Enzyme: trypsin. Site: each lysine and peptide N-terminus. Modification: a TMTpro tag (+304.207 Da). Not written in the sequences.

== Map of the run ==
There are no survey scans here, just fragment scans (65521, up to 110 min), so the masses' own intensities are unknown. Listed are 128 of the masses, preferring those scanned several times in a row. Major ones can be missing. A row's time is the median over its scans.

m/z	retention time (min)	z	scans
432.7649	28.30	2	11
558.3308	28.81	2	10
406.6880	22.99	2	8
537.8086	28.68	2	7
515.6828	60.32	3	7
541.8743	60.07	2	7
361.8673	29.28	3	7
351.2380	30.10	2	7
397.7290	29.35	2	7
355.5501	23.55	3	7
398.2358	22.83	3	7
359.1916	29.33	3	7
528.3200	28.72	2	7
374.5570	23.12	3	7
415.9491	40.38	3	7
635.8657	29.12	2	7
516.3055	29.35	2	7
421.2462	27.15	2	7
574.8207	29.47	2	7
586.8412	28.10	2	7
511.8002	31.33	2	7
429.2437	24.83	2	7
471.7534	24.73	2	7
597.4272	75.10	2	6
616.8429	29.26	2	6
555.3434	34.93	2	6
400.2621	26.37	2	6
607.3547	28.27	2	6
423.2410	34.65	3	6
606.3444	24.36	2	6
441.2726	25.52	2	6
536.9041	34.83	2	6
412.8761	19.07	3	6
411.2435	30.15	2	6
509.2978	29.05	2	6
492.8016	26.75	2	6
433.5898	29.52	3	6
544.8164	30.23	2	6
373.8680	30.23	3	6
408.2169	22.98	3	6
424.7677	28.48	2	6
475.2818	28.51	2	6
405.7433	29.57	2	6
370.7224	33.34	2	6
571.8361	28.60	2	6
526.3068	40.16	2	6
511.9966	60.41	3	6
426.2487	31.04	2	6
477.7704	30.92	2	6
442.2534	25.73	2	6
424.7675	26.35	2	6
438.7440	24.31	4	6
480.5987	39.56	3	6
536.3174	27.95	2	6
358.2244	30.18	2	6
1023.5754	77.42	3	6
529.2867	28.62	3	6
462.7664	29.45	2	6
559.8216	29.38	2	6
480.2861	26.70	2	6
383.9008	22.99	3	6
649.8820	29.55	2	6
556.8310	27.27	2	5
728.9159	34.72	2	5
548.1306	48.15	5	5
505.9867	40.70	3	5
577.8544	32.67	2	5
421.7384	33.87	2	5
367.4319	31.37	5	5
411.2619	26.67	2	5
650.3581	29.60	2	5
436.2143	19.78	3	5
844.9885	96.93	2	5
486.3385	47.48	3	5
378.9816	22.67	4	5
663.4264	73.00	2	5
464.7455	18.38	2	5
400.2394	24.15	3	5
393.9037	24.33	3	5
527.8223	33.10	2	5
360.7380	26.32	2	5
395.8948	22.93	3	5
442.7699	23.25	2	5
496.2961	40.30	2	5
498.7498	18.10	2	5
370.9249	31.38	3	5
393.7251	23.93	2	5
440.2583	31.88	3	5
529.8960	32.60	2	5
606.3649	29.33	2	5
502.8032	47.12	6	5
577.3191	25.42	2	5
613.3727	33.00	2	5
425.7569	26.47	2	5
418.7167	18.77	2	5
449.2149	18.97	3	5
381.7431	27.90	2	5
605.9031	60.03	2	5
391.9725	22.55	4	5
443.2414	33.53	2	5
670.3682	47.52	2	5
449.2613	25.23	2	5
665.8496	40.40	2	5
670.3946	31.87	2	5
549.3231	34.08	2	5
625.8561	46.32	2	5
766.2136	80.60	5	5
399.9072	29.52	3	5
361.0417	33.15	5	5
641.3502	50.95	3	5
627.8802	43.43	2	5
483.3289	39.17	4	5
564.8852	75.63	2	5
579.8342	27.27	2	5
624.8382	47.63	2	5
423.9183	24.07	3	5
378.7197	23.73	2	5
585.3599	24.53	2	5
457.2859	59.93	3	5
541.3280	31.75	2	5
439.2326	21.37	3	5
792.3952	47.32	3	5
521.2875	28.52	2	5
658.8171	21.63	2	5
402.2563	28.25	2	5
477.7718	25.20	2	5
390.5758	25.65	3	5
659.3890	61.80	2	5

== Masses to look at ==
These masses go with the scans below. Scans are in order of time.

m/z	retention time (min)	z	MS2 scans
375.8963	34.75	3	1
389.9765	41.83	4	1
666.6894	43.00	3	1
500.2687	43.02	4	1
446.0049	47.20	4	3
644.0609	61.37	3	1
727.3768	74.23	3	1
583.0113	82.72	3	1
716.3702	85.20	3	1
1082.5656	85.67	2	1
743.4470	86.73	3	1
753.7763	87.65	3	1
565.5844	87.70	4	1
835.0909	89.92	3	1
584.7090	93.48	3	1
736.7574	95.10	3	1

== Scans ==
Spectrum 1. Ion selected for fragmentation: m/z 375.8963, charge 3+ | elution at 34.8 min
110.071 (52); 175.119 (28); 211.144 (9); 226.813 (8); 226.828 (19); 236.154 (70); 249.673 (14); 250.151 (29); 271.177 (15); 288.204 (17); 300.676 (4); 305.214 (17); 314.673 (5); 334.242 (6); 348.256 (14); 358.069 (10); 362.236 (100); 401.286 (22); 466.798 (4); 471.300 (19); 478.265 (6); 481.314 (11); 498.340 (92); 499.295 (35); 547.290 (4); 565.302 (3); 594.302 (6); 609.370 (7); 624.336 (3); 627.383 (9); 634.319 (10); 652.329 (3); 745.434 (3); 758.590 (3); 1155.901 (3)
Interpreted peaks:
immonium H	110.071
y1	175.119
PI internal	211.144
y4(2+)	249.673
b2(2+)	250.151
y2-NH3	271.177
y2	288.204
tag ion	305.214
b3(2+)	314.673
a1	334.242
b1	362.236
y3	401.286
a2	471.300
y4-NH3	481.314
y4	498.340
b2	499.295
y5-H2O	609.370
y5	627.383
Suggested sequence: GHEPIIR
How sure: secure

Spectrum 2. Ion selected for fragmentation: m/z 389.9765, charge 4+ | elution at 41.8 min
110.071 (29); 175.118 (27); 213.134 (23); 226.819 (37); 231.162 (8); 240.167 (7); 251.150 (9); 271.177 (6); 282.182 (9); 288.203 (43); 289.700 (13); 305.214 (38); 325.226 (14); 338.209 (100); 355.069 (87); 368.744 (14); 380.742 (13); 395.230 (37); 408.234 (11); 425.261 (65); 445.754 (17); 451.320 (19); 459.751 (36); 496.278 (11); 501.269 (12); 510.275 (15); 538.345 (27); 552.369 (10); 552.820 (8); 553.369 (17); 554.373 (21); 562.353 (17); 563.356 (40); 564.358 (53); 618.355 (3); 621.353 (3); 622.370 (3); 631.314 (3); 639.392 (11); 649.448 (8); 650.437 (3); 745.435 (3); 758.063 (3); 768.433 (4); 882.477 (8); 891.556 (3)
Interpreted peaks:
immonium H	110.071
y1	175.118
y3(2+)	213.134
b1(2+)	231.162
LH internal	251.150
y2-NH3	271.177
y2	288.203
tag ion	305.214
b3(2+)	338.209
b4(2+)	395.230
y3-NH3	408.234
y3	425.261
b5(2+)	459.751
b6-H2O(2+)	501.269
b6(2+)	510.275
y4	538.345
y5-NH3	622.370
y5	639.392
y6	768.433
y7	882.477
Suggested sequence: RVN[Deamidated]NETLHLR
How sure: probable

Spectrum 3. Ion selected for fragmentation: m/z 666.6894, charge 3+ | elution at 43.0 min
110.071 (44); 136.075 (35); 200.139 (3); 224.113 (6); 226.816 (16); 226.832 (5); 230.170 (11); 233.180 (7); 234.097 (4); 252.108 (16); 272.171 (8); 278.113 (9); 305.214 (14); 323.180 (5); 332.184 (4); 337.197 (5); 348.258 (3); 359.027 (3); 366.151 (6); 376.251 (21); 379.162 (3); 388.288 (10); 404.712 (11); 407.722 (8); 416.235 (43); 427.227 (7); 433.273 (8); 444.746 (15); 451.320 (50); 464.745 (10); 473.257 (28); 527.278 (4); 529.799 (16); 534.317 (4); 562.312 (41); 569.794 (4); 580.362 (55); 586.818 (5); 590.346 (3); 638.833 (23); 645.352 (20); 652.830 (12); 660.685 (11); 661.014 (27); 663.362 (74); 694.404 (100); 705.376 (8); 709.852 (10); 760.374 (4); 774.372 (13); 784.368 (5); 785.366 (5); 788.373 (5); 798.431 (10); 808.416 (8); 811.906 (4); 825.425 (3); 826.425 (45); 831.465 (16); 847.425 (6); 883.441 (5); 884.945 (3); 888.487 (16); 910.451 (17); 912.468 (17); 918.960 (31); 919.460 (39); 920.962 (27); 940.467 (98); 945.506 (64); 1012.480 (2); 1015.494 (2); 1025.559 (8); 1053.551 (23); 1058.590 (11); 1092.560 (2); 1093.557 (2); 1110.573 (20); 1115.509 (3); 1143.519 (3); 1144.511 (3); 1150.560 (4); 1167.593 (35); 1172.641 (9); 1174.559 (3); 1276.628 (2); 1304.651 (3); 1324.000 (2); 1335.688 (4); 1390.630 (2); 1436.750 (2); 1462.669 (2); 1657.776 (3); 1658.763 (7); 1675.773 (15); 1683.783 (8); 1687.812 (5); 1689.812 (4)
Interpreted peaks:
immonium H	110.071
immonium Y	136.075
HN-CO internal	224.113
HN internal	252.108
YN internal	278.113
tag ion	305.214
a1	348.258
GGHN internal	366.151
b1	376.251
TYN internal	379.162
y4-NH3(2+)	407.722
y4(2+)	416.235
b2	433.273
y5(2+)	444.746
y1	451.320
y6-NH3(2+)	464.745
y6(2+)	473.257
y7(2+)	529.799
a3	534.317
b3	562.312
y2	580.362
y8(2+)	586.818
b4-H2O	645.352
b10(2+)	652.830
precursor-H2O(3+)	660.685
precursor-NH3(3+)	661.014
b4	663.362
y3	694.404
b11(2+)	709.852
b12(2+)	774.372
a5	798.431
b5-H2O	808.416
y12(2+)	811.906
b5	826.425
y4	831.465
y5	888.487
a6	912.468
b6	940.467
y6	945.506
a7	1025.559
b7	1053.551
y7	1058.590
b8-H2O	1092.560
b8-NH3	1093.557
b8	1110.573
b9-NH3	1150.560
b9	1167.593
y8	1172.641
b10	1304.651
y9	1335.688
y10	1436.750
Suggested sequence: AGETYNIGGHNEK
How sure: secure

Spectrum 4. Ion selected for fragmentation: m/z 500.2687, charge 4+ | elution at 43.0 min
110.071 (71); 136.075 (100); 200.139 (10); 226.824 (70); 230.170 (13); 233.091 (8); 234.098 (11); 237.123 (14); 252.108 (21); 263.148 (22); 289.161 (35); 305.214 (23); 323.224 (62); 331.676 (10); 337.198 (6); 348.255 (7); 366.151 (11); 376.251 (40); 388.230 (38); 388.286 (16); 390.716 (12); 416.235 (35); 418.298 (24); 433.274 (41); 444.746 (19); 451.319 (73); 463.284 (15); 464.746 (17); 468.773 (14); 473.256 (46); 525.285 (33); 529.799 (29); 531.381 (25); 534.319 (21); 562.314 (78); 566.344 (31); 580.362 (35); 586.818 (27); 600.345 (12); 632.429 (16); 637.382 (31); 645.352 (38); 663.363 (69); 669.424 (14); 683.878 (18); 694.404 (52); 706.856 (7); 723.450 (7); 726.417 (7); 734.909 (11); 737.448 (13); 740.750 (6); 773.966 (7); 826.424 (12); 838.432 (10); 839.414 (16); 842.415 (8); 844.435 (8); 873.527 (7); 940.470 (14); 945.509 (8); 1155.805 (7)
The same neutral mass as scan 3, in a different charge state and at about the same time. Recurring here: that scan's y2, y3, y4(2+), y5(2+), y6, y6(2+), y7(2+) and y8(2+).
Interpreted peaks:
immonium H	110.071
immonium Y	136.075
HN internal	252.108
tag ion	305.214
a1	348.255
GGHN internal	366.151
b1	376.251
y4(2+)	416.235
b2	433.274
y5(2+)	444.746
y1	451.319
y6-NH3(2+)	464.746
y6(2+)	473.256
y7(2+)	529.799
a3	534.319
b3	562.314
y2	580.362
y8(2+)	586.818
b4-H2O	645.352
b4	663.363
y3	694.404
b5	826.424
b6	940.470
y6	945.509
Suggested sequence: AGETYNIGGHNEK
How sure: secure

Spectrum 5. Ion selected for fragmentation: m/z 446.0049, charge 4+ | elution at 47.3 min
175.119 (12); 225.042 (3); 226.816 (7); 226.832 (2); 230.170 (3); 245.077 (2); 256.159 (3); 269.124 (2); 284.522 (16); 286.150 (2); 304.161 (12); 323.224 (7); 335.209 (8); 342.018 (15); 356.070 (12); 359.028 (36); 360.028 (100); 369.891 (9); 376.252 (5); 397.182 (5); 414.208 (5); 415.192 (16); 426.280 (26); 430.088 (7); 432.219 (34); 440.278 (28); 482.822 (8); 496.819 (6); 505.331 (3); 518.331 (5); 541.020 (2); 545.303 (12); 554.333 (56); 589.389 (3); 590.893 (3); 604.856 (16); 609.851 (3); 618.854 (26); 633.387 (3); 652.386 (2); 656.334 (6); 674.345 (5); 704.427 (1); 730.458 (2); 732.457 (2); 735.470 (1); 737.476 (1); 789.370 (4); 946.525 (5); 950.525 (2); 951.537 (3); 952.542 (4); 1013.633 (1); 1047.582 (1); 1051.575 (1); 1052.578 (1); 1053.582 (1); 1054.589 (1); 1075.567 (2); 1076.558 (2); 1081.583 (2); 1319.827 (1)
Interpreted peaks:
y1	175.119
DE internal	245.077
b4(3+)	256.159
y2-H2O	286.150
y2	304.161
b3(2+)	335.209
b7(3+)	369.891
b1	376.252
y3-H2O	414.208
y3-NH3	415.192
y3	432.219
b5(2+)	440.278
b6(2+)	496.819
y4	545.303
b7(2+)	554.333
b8-H2O(2+)	609.851
b8(2+)	618.854
b3-NH3	652.386
y5-H2O	656.334
y5	674.345
y6	789.370
Suggested sequence: AHRPIIDELQER
How sure: secure

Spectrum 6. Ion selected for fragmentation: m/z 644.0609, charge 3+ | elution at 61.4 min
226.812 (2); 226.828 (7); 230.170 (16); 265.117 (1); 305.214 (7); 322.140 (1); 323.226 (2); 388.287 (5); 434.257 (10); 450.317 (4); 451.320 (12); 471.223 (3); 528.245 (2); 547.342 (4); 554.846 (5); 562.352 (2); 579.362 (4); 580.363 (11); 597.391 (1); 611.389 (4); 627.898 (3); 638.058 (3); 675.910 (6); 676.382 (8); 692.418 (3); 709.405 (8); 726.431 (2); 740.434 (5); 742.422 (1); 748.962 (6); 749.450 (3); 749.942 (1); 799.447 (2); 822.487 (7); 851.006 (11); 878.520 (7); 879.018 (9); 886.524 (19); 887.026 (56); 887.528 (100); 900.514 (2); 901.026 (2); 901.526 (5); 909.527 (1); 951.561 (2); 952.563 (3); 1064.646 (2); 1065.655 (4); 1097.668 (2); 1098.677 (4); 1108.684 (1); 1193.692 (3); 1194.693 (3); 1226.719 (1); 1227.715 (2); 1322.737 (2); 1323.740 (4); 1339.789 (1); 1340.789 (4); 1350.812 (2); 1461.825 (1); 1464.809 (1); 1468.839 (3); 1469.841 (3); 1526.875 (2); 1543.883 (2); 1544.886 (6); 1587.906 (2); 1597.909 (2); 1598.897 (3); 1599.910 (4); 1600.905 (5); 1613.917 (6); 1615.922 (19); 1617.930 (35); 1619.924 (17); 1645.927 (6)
Interpreted peaks:
tag ion	305.214
b1	434.257
y1	451.320
b2	547.342
b4(2+)	554.846
y2-H2O	562.352
y2	580.363
b5(2+)	611.389
y5(2+)	627.898
precursor-H2O(3+)	638.058
b6(2+)	675.910
b3	676.382
y6(2+)	692.418
y3	709.405
b7(2+)	740.434
y7(2+)	748.962
y4	822.487
b4	1108.684
b6	1350.812
Suggested sequence: ELEKLEEK
How sure: secure

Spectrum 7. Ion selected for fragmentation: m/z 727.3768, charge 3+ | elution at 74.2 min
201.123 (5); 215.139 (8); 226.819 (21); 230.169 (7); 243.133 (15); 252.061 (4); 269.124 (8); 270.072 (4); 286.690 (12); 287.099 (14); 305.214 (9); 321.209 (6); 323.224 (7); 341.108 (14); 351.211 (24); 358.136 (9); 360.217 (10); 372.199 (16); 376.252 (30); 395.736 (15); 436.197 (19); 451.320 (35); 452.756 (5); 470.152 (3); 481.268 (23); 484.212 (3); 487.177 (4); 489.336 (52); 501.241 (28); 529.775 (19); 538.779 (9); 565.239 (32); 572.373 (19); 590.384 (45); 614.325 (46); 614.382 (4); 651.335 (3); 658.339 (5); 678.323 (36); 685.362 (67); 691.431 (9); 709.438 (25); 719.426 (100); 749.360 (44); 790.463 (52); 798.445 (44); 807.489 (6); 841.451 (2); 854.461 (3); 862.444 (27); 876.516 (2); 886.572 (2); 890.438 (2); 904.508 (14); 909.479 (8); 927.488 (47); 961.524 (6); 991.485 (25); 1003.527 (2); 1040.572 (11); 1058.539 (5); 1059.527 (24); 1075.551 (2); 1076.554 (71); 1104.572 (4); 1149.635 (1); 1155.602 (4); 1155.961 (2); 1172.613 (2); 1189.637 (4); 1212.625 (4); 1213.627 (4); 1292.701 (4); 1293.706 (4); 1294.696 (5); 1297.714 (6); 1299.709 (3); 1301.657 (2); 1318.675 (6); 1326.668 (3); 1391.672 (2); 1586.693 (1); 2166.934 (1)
Interpreted peaks:
LT internal	215.139
IE internal	243.133
NGD internal	287.099
tag ion	305.214
ANGD internal	358.136
y3-CH4SO	372.199
b1	376.252
y3	436.197
b2	489.336
y4-CH4SO	501.241
y4	565.239
b3-H2O	572.373
b3	590.384
y5-CH4SO	614.325
y5	678.323
y6-CH4SO	685.362
a4	691.431
b4	719.426
y6	749.360
b5	790.463
y7-CH4SO	798.445
y7	862.444
a6	876.516
b6	904.508
y8-CH4SO	927.488
b7	961.524
y8	991.485
y9-CH4SO	1040.572
b8-H2O	1058.539
b8-NH3	1059.527
b8	1076.554
y9	1104.572
y10-CH4SO	1155.602
b9-NH3	1172.613
b9	1189.637
y11-CH4SO	1212.625
y11-CH4SO isotope	1213.627
b10-NH3	1301.657
b10	1318.675
y12-CH4SO	1326.668
Suggested sequence: ALTEANGDIELAIENM[Oxidation]R
How sure: secure

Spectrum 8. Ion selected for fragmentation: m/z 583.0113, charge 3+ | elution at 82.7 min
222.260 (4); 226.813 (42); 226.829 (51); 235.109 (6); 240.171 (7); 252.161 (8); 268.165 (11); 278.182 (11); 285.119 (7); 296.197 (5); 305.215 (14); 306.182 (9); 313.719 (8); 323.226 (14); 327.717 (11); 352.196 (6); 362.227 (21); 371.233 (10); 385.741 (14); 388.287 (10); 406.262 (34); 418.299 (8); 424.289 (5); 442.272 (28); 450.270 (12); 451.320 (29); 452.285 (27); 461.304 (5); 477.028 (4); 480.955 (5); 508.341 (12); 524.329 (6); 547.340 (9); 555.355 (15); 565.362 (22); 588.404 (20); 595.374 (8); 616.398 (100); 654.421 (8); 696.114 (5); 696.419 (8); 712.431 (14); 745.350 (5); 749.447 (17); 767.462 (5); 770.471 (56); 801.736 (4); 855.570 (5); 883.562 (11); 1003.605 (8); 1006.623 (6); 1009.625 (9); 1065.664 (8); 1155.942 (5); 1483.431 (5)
Interpreted peaks:
b2(2+)	278.182
tag ion	305.215
b3(2+)	327.717
b4-H2O(2+)	362.227
b4(2+)	371.233
b1	442.272
y1	451.320
b2	555.355
y2	565.362
b3	654.421
y3	712.431
Suggested sequence: HLVSFFFNK
How sure: secure

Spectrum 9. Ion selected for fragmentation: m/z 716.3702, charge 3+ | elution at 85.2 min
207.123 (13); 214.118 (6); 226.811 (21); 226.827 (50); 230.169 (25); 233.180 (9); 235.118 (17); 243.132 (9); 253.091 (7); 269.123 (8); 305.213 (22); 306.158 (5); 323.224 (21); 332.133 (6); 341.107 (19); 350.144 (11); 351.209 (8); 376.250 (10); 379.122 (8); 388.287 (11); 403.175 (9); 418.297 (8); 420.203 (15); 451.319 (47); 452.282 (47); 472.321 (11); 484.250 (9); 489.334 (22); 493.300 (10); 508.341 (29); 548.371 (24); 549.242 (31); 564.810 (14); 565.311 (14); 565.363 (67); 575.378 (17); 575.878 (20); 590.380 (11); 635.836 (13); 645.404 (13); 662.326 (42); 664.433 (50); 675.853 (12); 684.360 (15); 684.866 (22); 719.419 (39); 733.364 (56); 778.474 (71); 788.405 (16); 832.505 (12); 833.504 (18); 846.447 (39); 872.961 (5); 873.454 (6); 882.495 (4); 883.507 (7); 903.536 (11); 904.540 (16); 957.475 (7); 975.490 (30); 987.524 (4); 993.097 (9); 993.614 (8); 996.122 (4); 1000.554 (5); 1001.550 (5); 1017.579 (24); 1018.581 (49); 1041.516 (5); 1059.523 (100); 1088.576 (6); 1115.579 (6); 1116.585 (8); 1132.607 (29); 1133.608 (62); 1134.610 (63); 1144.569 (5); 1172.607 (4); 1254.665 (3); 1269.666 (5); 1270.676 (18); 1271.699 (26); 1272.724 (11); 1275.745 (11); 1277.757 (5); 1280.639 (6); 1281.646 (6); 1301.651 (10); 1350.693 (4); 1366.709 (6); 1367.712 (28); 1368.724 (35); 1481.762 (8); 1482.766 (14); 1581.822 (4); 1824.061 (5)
Compared with scan 7, this peptide measures about 33.02 Da lighter. The peaks in common include that scan's b1, b2, b3 and b4.
Interpreted peaks:
tag ion	305.213
y2	306.158
AN[Ammonia-loss]GD internal	341.107
b1	376.250
y3-NH3	403.175
y3	420.203
b2	489.334
y4	549.242
b3	590.380
y5	662.326
b4	719.419
y6	733.364
y7	846.447
y8-H2O	957.475
y8	975.490
b8-H2O	1041.516
b8	1059.523
y9	1088.576
b9	1172.607
b10	1301.651
b13-NH3	1581.822
Suggested sequence: ALTEAN[Ammonia-loss]GDIELAIENMR
How sure: favoured

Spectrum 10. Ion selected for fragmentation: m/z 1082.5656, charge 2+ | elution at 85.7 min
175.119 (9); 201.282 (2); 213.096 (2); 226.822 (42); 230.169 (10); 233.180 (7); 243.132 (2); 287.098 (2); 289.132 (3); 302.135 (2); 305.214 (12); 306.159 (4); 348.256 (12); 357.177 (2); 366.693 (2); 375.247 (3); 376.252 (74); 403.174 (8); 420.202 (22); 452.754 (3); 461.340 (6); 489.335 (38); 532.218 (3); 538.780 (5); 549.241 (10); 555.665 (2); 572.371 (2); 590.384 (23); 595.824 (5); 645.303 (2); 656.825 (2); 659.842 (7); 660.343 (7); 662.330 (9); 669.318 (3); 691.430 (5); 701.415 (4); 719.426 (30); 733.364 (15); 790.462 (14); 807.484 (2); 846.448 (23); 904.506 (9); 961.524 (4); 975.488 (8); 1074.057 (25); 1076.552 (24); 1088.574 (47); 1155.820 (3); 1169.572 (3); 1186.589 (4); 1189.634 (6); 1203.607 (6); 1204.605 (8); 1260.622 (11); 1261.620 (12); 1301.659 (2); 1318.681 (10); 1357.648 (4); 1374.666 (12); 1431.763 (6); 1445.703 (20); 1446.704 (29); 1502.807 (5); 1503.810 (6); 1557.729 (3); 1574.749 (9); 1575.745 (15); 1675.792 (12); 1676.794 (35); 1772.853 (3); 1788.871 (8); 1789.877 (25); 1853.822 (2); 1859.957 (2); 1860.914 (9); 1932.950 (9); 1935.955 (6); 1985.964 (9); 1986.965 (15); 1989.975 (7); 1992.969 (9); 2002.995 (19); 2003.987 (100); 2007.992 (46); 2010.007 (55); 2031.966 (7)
Relative to scan 7, this peptide measures about 15.99 Da lighter. The peaks in common include that scan's b3, b4, b5, b6, b7, b8, b9 and b10. Moved by the same mass: scan 7's y3 to 420.202, y4 to 549.241, y5 to 662.330, y6 to 733.364, y7 to 846.448.
Interpreted peaks:
y1	175.119
IE internal	243.132
NGD internal	287.098
y2-NH3	289.132
TEA internal	302.135
tag ion	305.214
y2	306.159
a1	348.256
IEN internal	357.177
b1	376.252
y3-NH3	403.174
y3	420.202
a2	461.340
b2	489.335
y4-NH3	532.218
y4	549.241
b3-H2O	572.371
b3	590.384
y5-NH3	645.303
y5	662.330
a4	691.430
b4-H2O	701.415
b4	719.426
y6	733.364
b5	790.462
y7	846.448
b6	904.506
b7	961.524
y8	975.488
precursor-NH3(2+)	1074.057
b8	1076.552
y9	1088.574
b9	1189.634
y10	1203.607
y10 isotope	1204.605
y11	1260.622
y11 isotope	1261.620
b10-NH3	1301.659
b10	1318.681
y12-NH3	1357.648
y12	1374.666
b11	1431.763
y13	1445.703
y13 isotope	1446.704
b12	1502.807
b12 isotope	1503.810
y14-NH3	1557.729
y14	1574.749
y14 isotope	1575.745
y15	1675.792
y16	1788.871
Suggested sequence: ALTEANGDIELAIENMR
How sure: secure

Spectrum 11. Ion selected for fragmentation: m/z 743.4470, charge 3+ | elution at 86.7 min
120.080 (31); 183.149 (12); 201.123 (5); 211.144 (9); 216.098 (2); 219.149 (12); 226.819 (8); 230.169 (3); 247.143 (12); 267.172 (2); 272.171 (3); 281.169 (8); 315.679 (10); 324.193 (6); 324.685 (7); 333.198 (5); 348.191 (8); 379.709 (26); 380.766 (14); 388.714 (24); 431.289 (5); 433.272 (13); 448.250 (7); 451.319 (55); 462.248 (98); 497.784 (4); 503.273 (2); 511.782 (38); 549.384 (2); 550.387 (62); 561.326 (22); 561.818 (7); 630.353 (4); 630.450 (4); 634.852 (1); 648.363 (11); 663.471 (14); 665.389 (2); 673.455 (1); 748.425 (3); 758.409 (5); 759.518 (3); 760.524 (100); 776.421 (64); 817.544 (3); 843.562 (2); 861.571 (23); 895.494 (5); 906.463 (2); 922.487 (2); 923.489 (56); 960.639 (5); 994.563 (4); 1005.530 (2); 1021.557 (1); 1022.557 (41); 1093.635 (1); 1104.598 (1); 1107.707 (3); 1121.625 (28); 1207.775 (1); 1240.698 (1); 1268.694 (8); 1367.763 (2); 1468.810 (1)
Interpreted peaks:
immonium F	120.080
PI-CO internal	183.149
VT internal	201.123
PI internal	211.144
QS internal	216.098
FV-CO internal	219.149
FV internal	247.143
FVT internal	348.191
y4(2+)	380.766
y5(2+)	431.289
b1	433.272
y1	451.319
y2	550.387
b2	561.326
b3-H2O	630.353
b3	648.363
y3	663.471
a4	748.425
b4-H2O	758.409
y4	760.524
b4	776.421
y5-H2O	843.562
y5	861.571
a5	895.494
b5-NH3	906.463
b5	923.489
y6	960.639
a6	994.563
b6-NH3	1005.530
b6	1022.557
a7	1093.635
b7-NH3	1104.598
y7	1107.707
b7	1121.625
a8	1240.698
b8	1268.694
b9	1367.763
b10	1468.810
Suggested sequence: QQSQFVVFVTPIVK
How sure: secure

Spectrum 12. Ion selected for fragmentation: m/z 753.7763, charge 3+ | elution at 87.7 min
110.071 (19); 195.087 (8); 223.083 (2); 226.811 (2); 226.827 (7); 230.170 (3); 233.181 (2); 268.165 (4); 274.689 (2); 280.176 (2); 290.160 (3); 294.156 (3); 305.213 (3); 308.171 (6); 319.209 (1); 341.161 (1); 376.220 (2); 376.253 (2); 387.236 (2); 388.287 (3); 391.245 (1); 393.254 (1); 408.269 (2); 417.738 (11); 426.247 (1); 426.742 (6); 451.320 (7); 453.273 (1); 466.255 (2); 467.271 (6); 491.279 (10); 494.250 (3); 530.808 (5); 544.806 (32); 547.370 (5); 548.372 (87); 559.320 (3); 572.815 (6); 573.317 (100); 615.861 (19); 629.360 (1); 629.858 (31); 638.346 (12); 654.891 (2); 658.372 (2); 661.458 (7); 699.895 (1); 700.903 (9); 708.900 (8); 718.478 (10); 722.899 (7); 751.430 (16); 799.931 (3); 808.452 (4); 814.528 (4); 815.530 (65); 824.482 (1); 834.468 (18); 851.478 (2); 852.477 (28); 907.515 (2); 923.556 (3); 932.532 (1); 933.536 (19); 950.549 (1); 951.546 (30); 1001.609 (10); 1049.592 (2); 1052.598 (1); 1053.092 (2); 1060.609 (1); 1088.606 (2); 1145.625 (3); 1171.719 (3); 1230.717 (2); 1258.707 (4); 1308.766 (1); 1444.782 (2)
Interpreted peaks:
immonium H	110.071
HG internal	195.087
PGL internal	268.165
y2(2+)	274.689
VHG internal	294.156
tag ion	305.213
HGL internal	308.171
WPG internal	341.161
b1	376.253
y5(2+)	408.269
y1	451.320
b2	491.279
HGLW internal	494.250
b7(2+)	544.806
y2	548.372
b8(2+)	573.317
b9(2+)	629.858
b3	638.346
y9(2+)	654.891
y3	661.458
y4	718.478
b10(2+)	722.899
b4	751.430
b12(2+)	799.931
y5	815.530
a5	824.482
b5-H2O	834.468
b5	852.477
a6	923.556
b6-H2O	933.536
b6	951.546
y6	1001.609
a7	1060.609
b7	1088.606
b8	1145.625
y8	1171.719
a9	1230.717
b9	1258.707
y9	1308.766
b10	1444.782
Suggested sequence: ADFLTVHGLWPGLPK
How sure: secure

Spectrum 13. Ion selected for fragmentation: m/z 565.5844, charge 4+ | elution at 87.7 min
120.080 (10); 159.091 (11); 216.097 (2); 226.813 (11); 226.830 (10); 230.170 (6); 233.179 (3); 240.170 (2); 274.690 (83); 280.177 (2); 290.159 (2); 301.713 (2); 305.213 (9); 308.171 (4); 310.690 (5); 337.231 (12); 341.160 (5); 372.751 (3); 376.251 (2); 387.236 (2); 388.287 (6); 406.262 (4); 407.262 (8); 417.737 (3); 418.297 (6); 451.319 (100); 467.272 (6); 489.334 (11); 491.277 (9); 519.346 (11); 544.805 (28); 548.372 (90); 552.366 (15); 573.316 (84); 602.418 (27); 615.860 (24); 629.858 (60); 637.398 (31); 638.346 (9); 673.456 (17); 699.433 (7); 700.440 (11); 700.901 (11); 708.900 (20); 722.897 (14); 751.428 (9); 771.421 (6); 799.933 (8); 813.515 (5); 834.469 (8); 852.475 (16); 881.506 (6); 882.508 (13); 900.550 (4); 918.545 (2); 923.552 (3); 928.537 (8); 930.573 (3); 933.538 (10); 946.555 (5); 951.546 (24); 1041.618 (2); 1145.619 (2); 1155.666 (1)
The same neutral mass as scan 12, at another charge and at about the same time. The peaks in common include that scan's b8, b8(2+), b9(2+), b10(2+), b12(2+), y1, y2 and y2(2+).
Interpreted peaks:
immonium F	120.080
immonium W	159.091
y2(2+)	274.690
tag ion	305.213
HGL internal	308.171
WPG internal	341.160
b1	376.251
y1	451.319
b2	491.277
b7(2+)	544.805
y2	548.372
b8(2+)	573.316
b9(2+)	629.858
b3	638.346
b10(2+)	722.897
b4	751.428
b11(2+)	771.421
b12(2+)	799.933
b5-H2O	834.469
b5	852.475
a6	923.552
b6-H2O	933.538
b6	951.546
b8	1145.619
Suggested sequence: ADFLTVHGLWPGLPK
How sure: secure

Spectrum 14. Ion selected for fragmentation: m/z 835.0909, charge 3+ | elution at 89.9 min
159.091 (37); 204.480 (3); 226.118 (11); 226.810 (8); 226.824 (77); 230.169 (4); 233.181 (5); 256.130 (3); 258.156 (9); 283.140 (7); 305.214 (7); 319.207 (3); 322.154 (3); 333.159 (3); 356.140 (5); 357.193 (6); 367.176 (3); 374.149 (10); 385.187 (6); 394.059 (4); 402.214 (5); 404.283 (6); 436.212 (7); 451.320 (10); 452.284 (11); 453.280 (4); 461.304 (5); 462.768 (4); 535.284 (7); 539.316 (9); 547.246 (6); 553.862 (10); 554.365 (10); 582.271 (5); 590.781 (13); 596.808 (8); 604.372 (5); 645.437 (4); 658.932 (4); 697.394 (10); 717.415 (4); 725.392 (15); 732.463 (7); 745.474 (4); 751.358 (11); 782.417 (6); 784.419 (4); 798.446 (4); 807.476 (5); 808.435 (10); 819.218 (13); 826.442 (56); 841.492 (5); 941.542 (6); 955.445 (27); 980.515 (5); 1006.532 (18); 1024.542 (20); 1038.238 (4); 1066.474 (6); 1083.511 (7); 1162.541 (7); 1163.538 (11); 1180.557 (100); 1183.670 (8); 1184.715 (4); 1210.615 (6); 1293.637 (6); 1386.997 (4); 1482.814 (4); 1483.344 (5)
Interpreted peaks:
immonium W	159.091
PQ internal	226.118
PQG internal	283.140
tag ion	305.214
y7-H2O(2+)	367.176
WTP internal	385.187
y4	436.212
b1	452.284
y5	535.284
b2	539.316
y11-NH3(2+)	582.271
y11(2+)	590.781
a3	697.394
b3	725.392
y7	751.358
a4	798.446
b4-H2O	808.435
b4	826.442
y9	955.445
b6-H2O	1006.532
b6	1024.542
y10-NH3	1066.474
y10	1083.511
y11-H2O	1162.541
y11-NH3	1163.538
y11	1180.557
b7	1210.615
y12	1293.637
Suggested sequence: FSWTPTWLPQGFSEVSSSR
How sure: secure

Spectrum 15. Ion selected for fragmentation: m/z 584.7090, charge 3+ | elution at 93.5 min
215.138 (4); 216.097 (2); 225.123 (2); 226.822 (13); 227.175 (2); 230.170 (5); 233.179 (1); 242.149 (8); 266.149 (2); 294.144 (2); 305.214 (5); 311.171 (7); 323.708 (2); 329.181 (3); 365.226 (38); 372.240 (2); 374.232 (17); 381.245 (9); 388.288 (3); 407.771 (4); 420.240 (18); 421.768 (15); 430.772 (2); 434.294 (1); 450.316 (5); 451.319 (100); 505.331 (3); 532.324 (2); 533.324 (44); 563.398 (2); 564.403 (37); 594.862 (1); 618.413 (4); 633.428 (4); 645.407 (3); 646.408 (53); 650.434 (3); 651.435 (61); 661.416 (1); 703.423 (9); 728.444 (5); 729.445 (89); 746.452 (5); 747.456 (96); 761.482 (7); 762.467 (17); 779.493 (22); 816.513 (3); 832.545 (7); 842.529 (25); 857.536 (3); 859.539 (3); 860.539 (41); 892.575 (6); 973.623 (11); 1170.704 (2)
Interpreted peaks:
IT internal	215.138
QS internal	216.097
LI internal	227.175
LQ internal	242.149
tag ion	305.214
LQS-H2O internal	311.171
LQS internal	329.181
y4-H2O(2+)	381.245
b1	420.240
y1-NH3	434.294
y1	451.319
a2	505.331
b2	533.324
y2	564.403
a3	618.413
y3-H2O	633.428
b3	646.408
y3	651.435
b4-H2O	729.445
b4	747.456
y4-H2O	761.482
y4-NH3	762.467
y4	779.493
a5	832.545
b5-H2O	842.529
b5	860.539
y5	892.575
b6	973.623
b8-H2O	1170.704
Suggested sequence: DLITILQSIK
How sure: secure

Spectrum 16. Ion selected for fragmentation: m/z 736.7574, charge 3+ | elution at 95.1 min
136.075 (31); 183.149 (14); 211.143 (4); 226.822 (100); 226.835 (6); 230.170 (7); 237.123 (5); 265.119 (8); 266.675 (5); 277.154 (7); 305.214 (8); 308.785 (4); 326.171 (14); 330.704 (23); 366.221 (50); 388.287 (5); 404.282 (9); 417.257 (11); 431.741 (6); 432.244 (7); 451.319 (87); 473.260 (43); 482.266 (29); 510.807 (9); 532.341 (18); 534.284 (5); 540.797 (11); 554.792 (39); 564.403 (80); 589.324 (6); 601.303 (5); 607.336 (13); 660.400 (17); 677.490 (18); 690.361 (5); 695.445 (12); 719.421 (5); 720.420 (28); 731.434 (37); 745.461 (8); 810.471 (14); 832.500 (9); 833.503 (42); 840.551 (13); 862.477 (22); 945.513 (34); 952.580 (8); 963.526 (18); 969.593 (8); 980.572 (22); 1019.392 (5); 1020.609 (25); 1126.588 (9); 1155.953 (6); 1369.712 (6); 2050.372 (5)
Interpreted peaks:
immonium Y	136.075
tag ion	305.214
b1	404.282
y1	451.319
b2	532.341
y2	564.403
b3	660.400
y3	677.490
b4	731.434
y4	840.551
b5	862.477
b6-H2O	945.513
b6	963.526
y5	969.593
b7	1126.588
Suggested sequence: VQQAMTYLEYIIK
How sure: secure

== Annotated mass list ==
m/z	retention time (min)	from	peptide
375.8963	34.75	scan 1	GHEPIIR
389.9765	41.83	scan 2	RVN[Deamidated]NETLHLR
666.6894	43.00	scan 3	AGETYNIGGHNEK
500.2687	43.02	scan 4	AGETYNIGGHNEK
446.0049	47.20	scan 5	AHRPIIDELQER
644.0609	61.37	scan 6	ELEKLEEK
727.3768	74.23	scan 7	ALTEANGDIELAIENM[Oxidation]R
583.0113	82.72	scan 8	HLVSFFFNK
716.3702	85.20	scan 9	ALTEAN[Ammonia-loss]GDIELAIENMR (uncertain)
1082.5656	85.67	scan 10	ALTEANGDIELAIENMR
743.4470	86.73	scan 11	QQSQFVVFVTPIVK
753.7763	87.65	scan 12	ADFLTVHGLWPGLPK
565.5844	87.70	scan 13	ADFLTVHGLWPGLPK
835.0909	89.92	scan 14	FSWTPTWLPQGFSEVSSSR
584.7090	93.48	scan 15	DLITILQSIK
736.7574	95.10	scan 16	VQQAMTYLEYIIK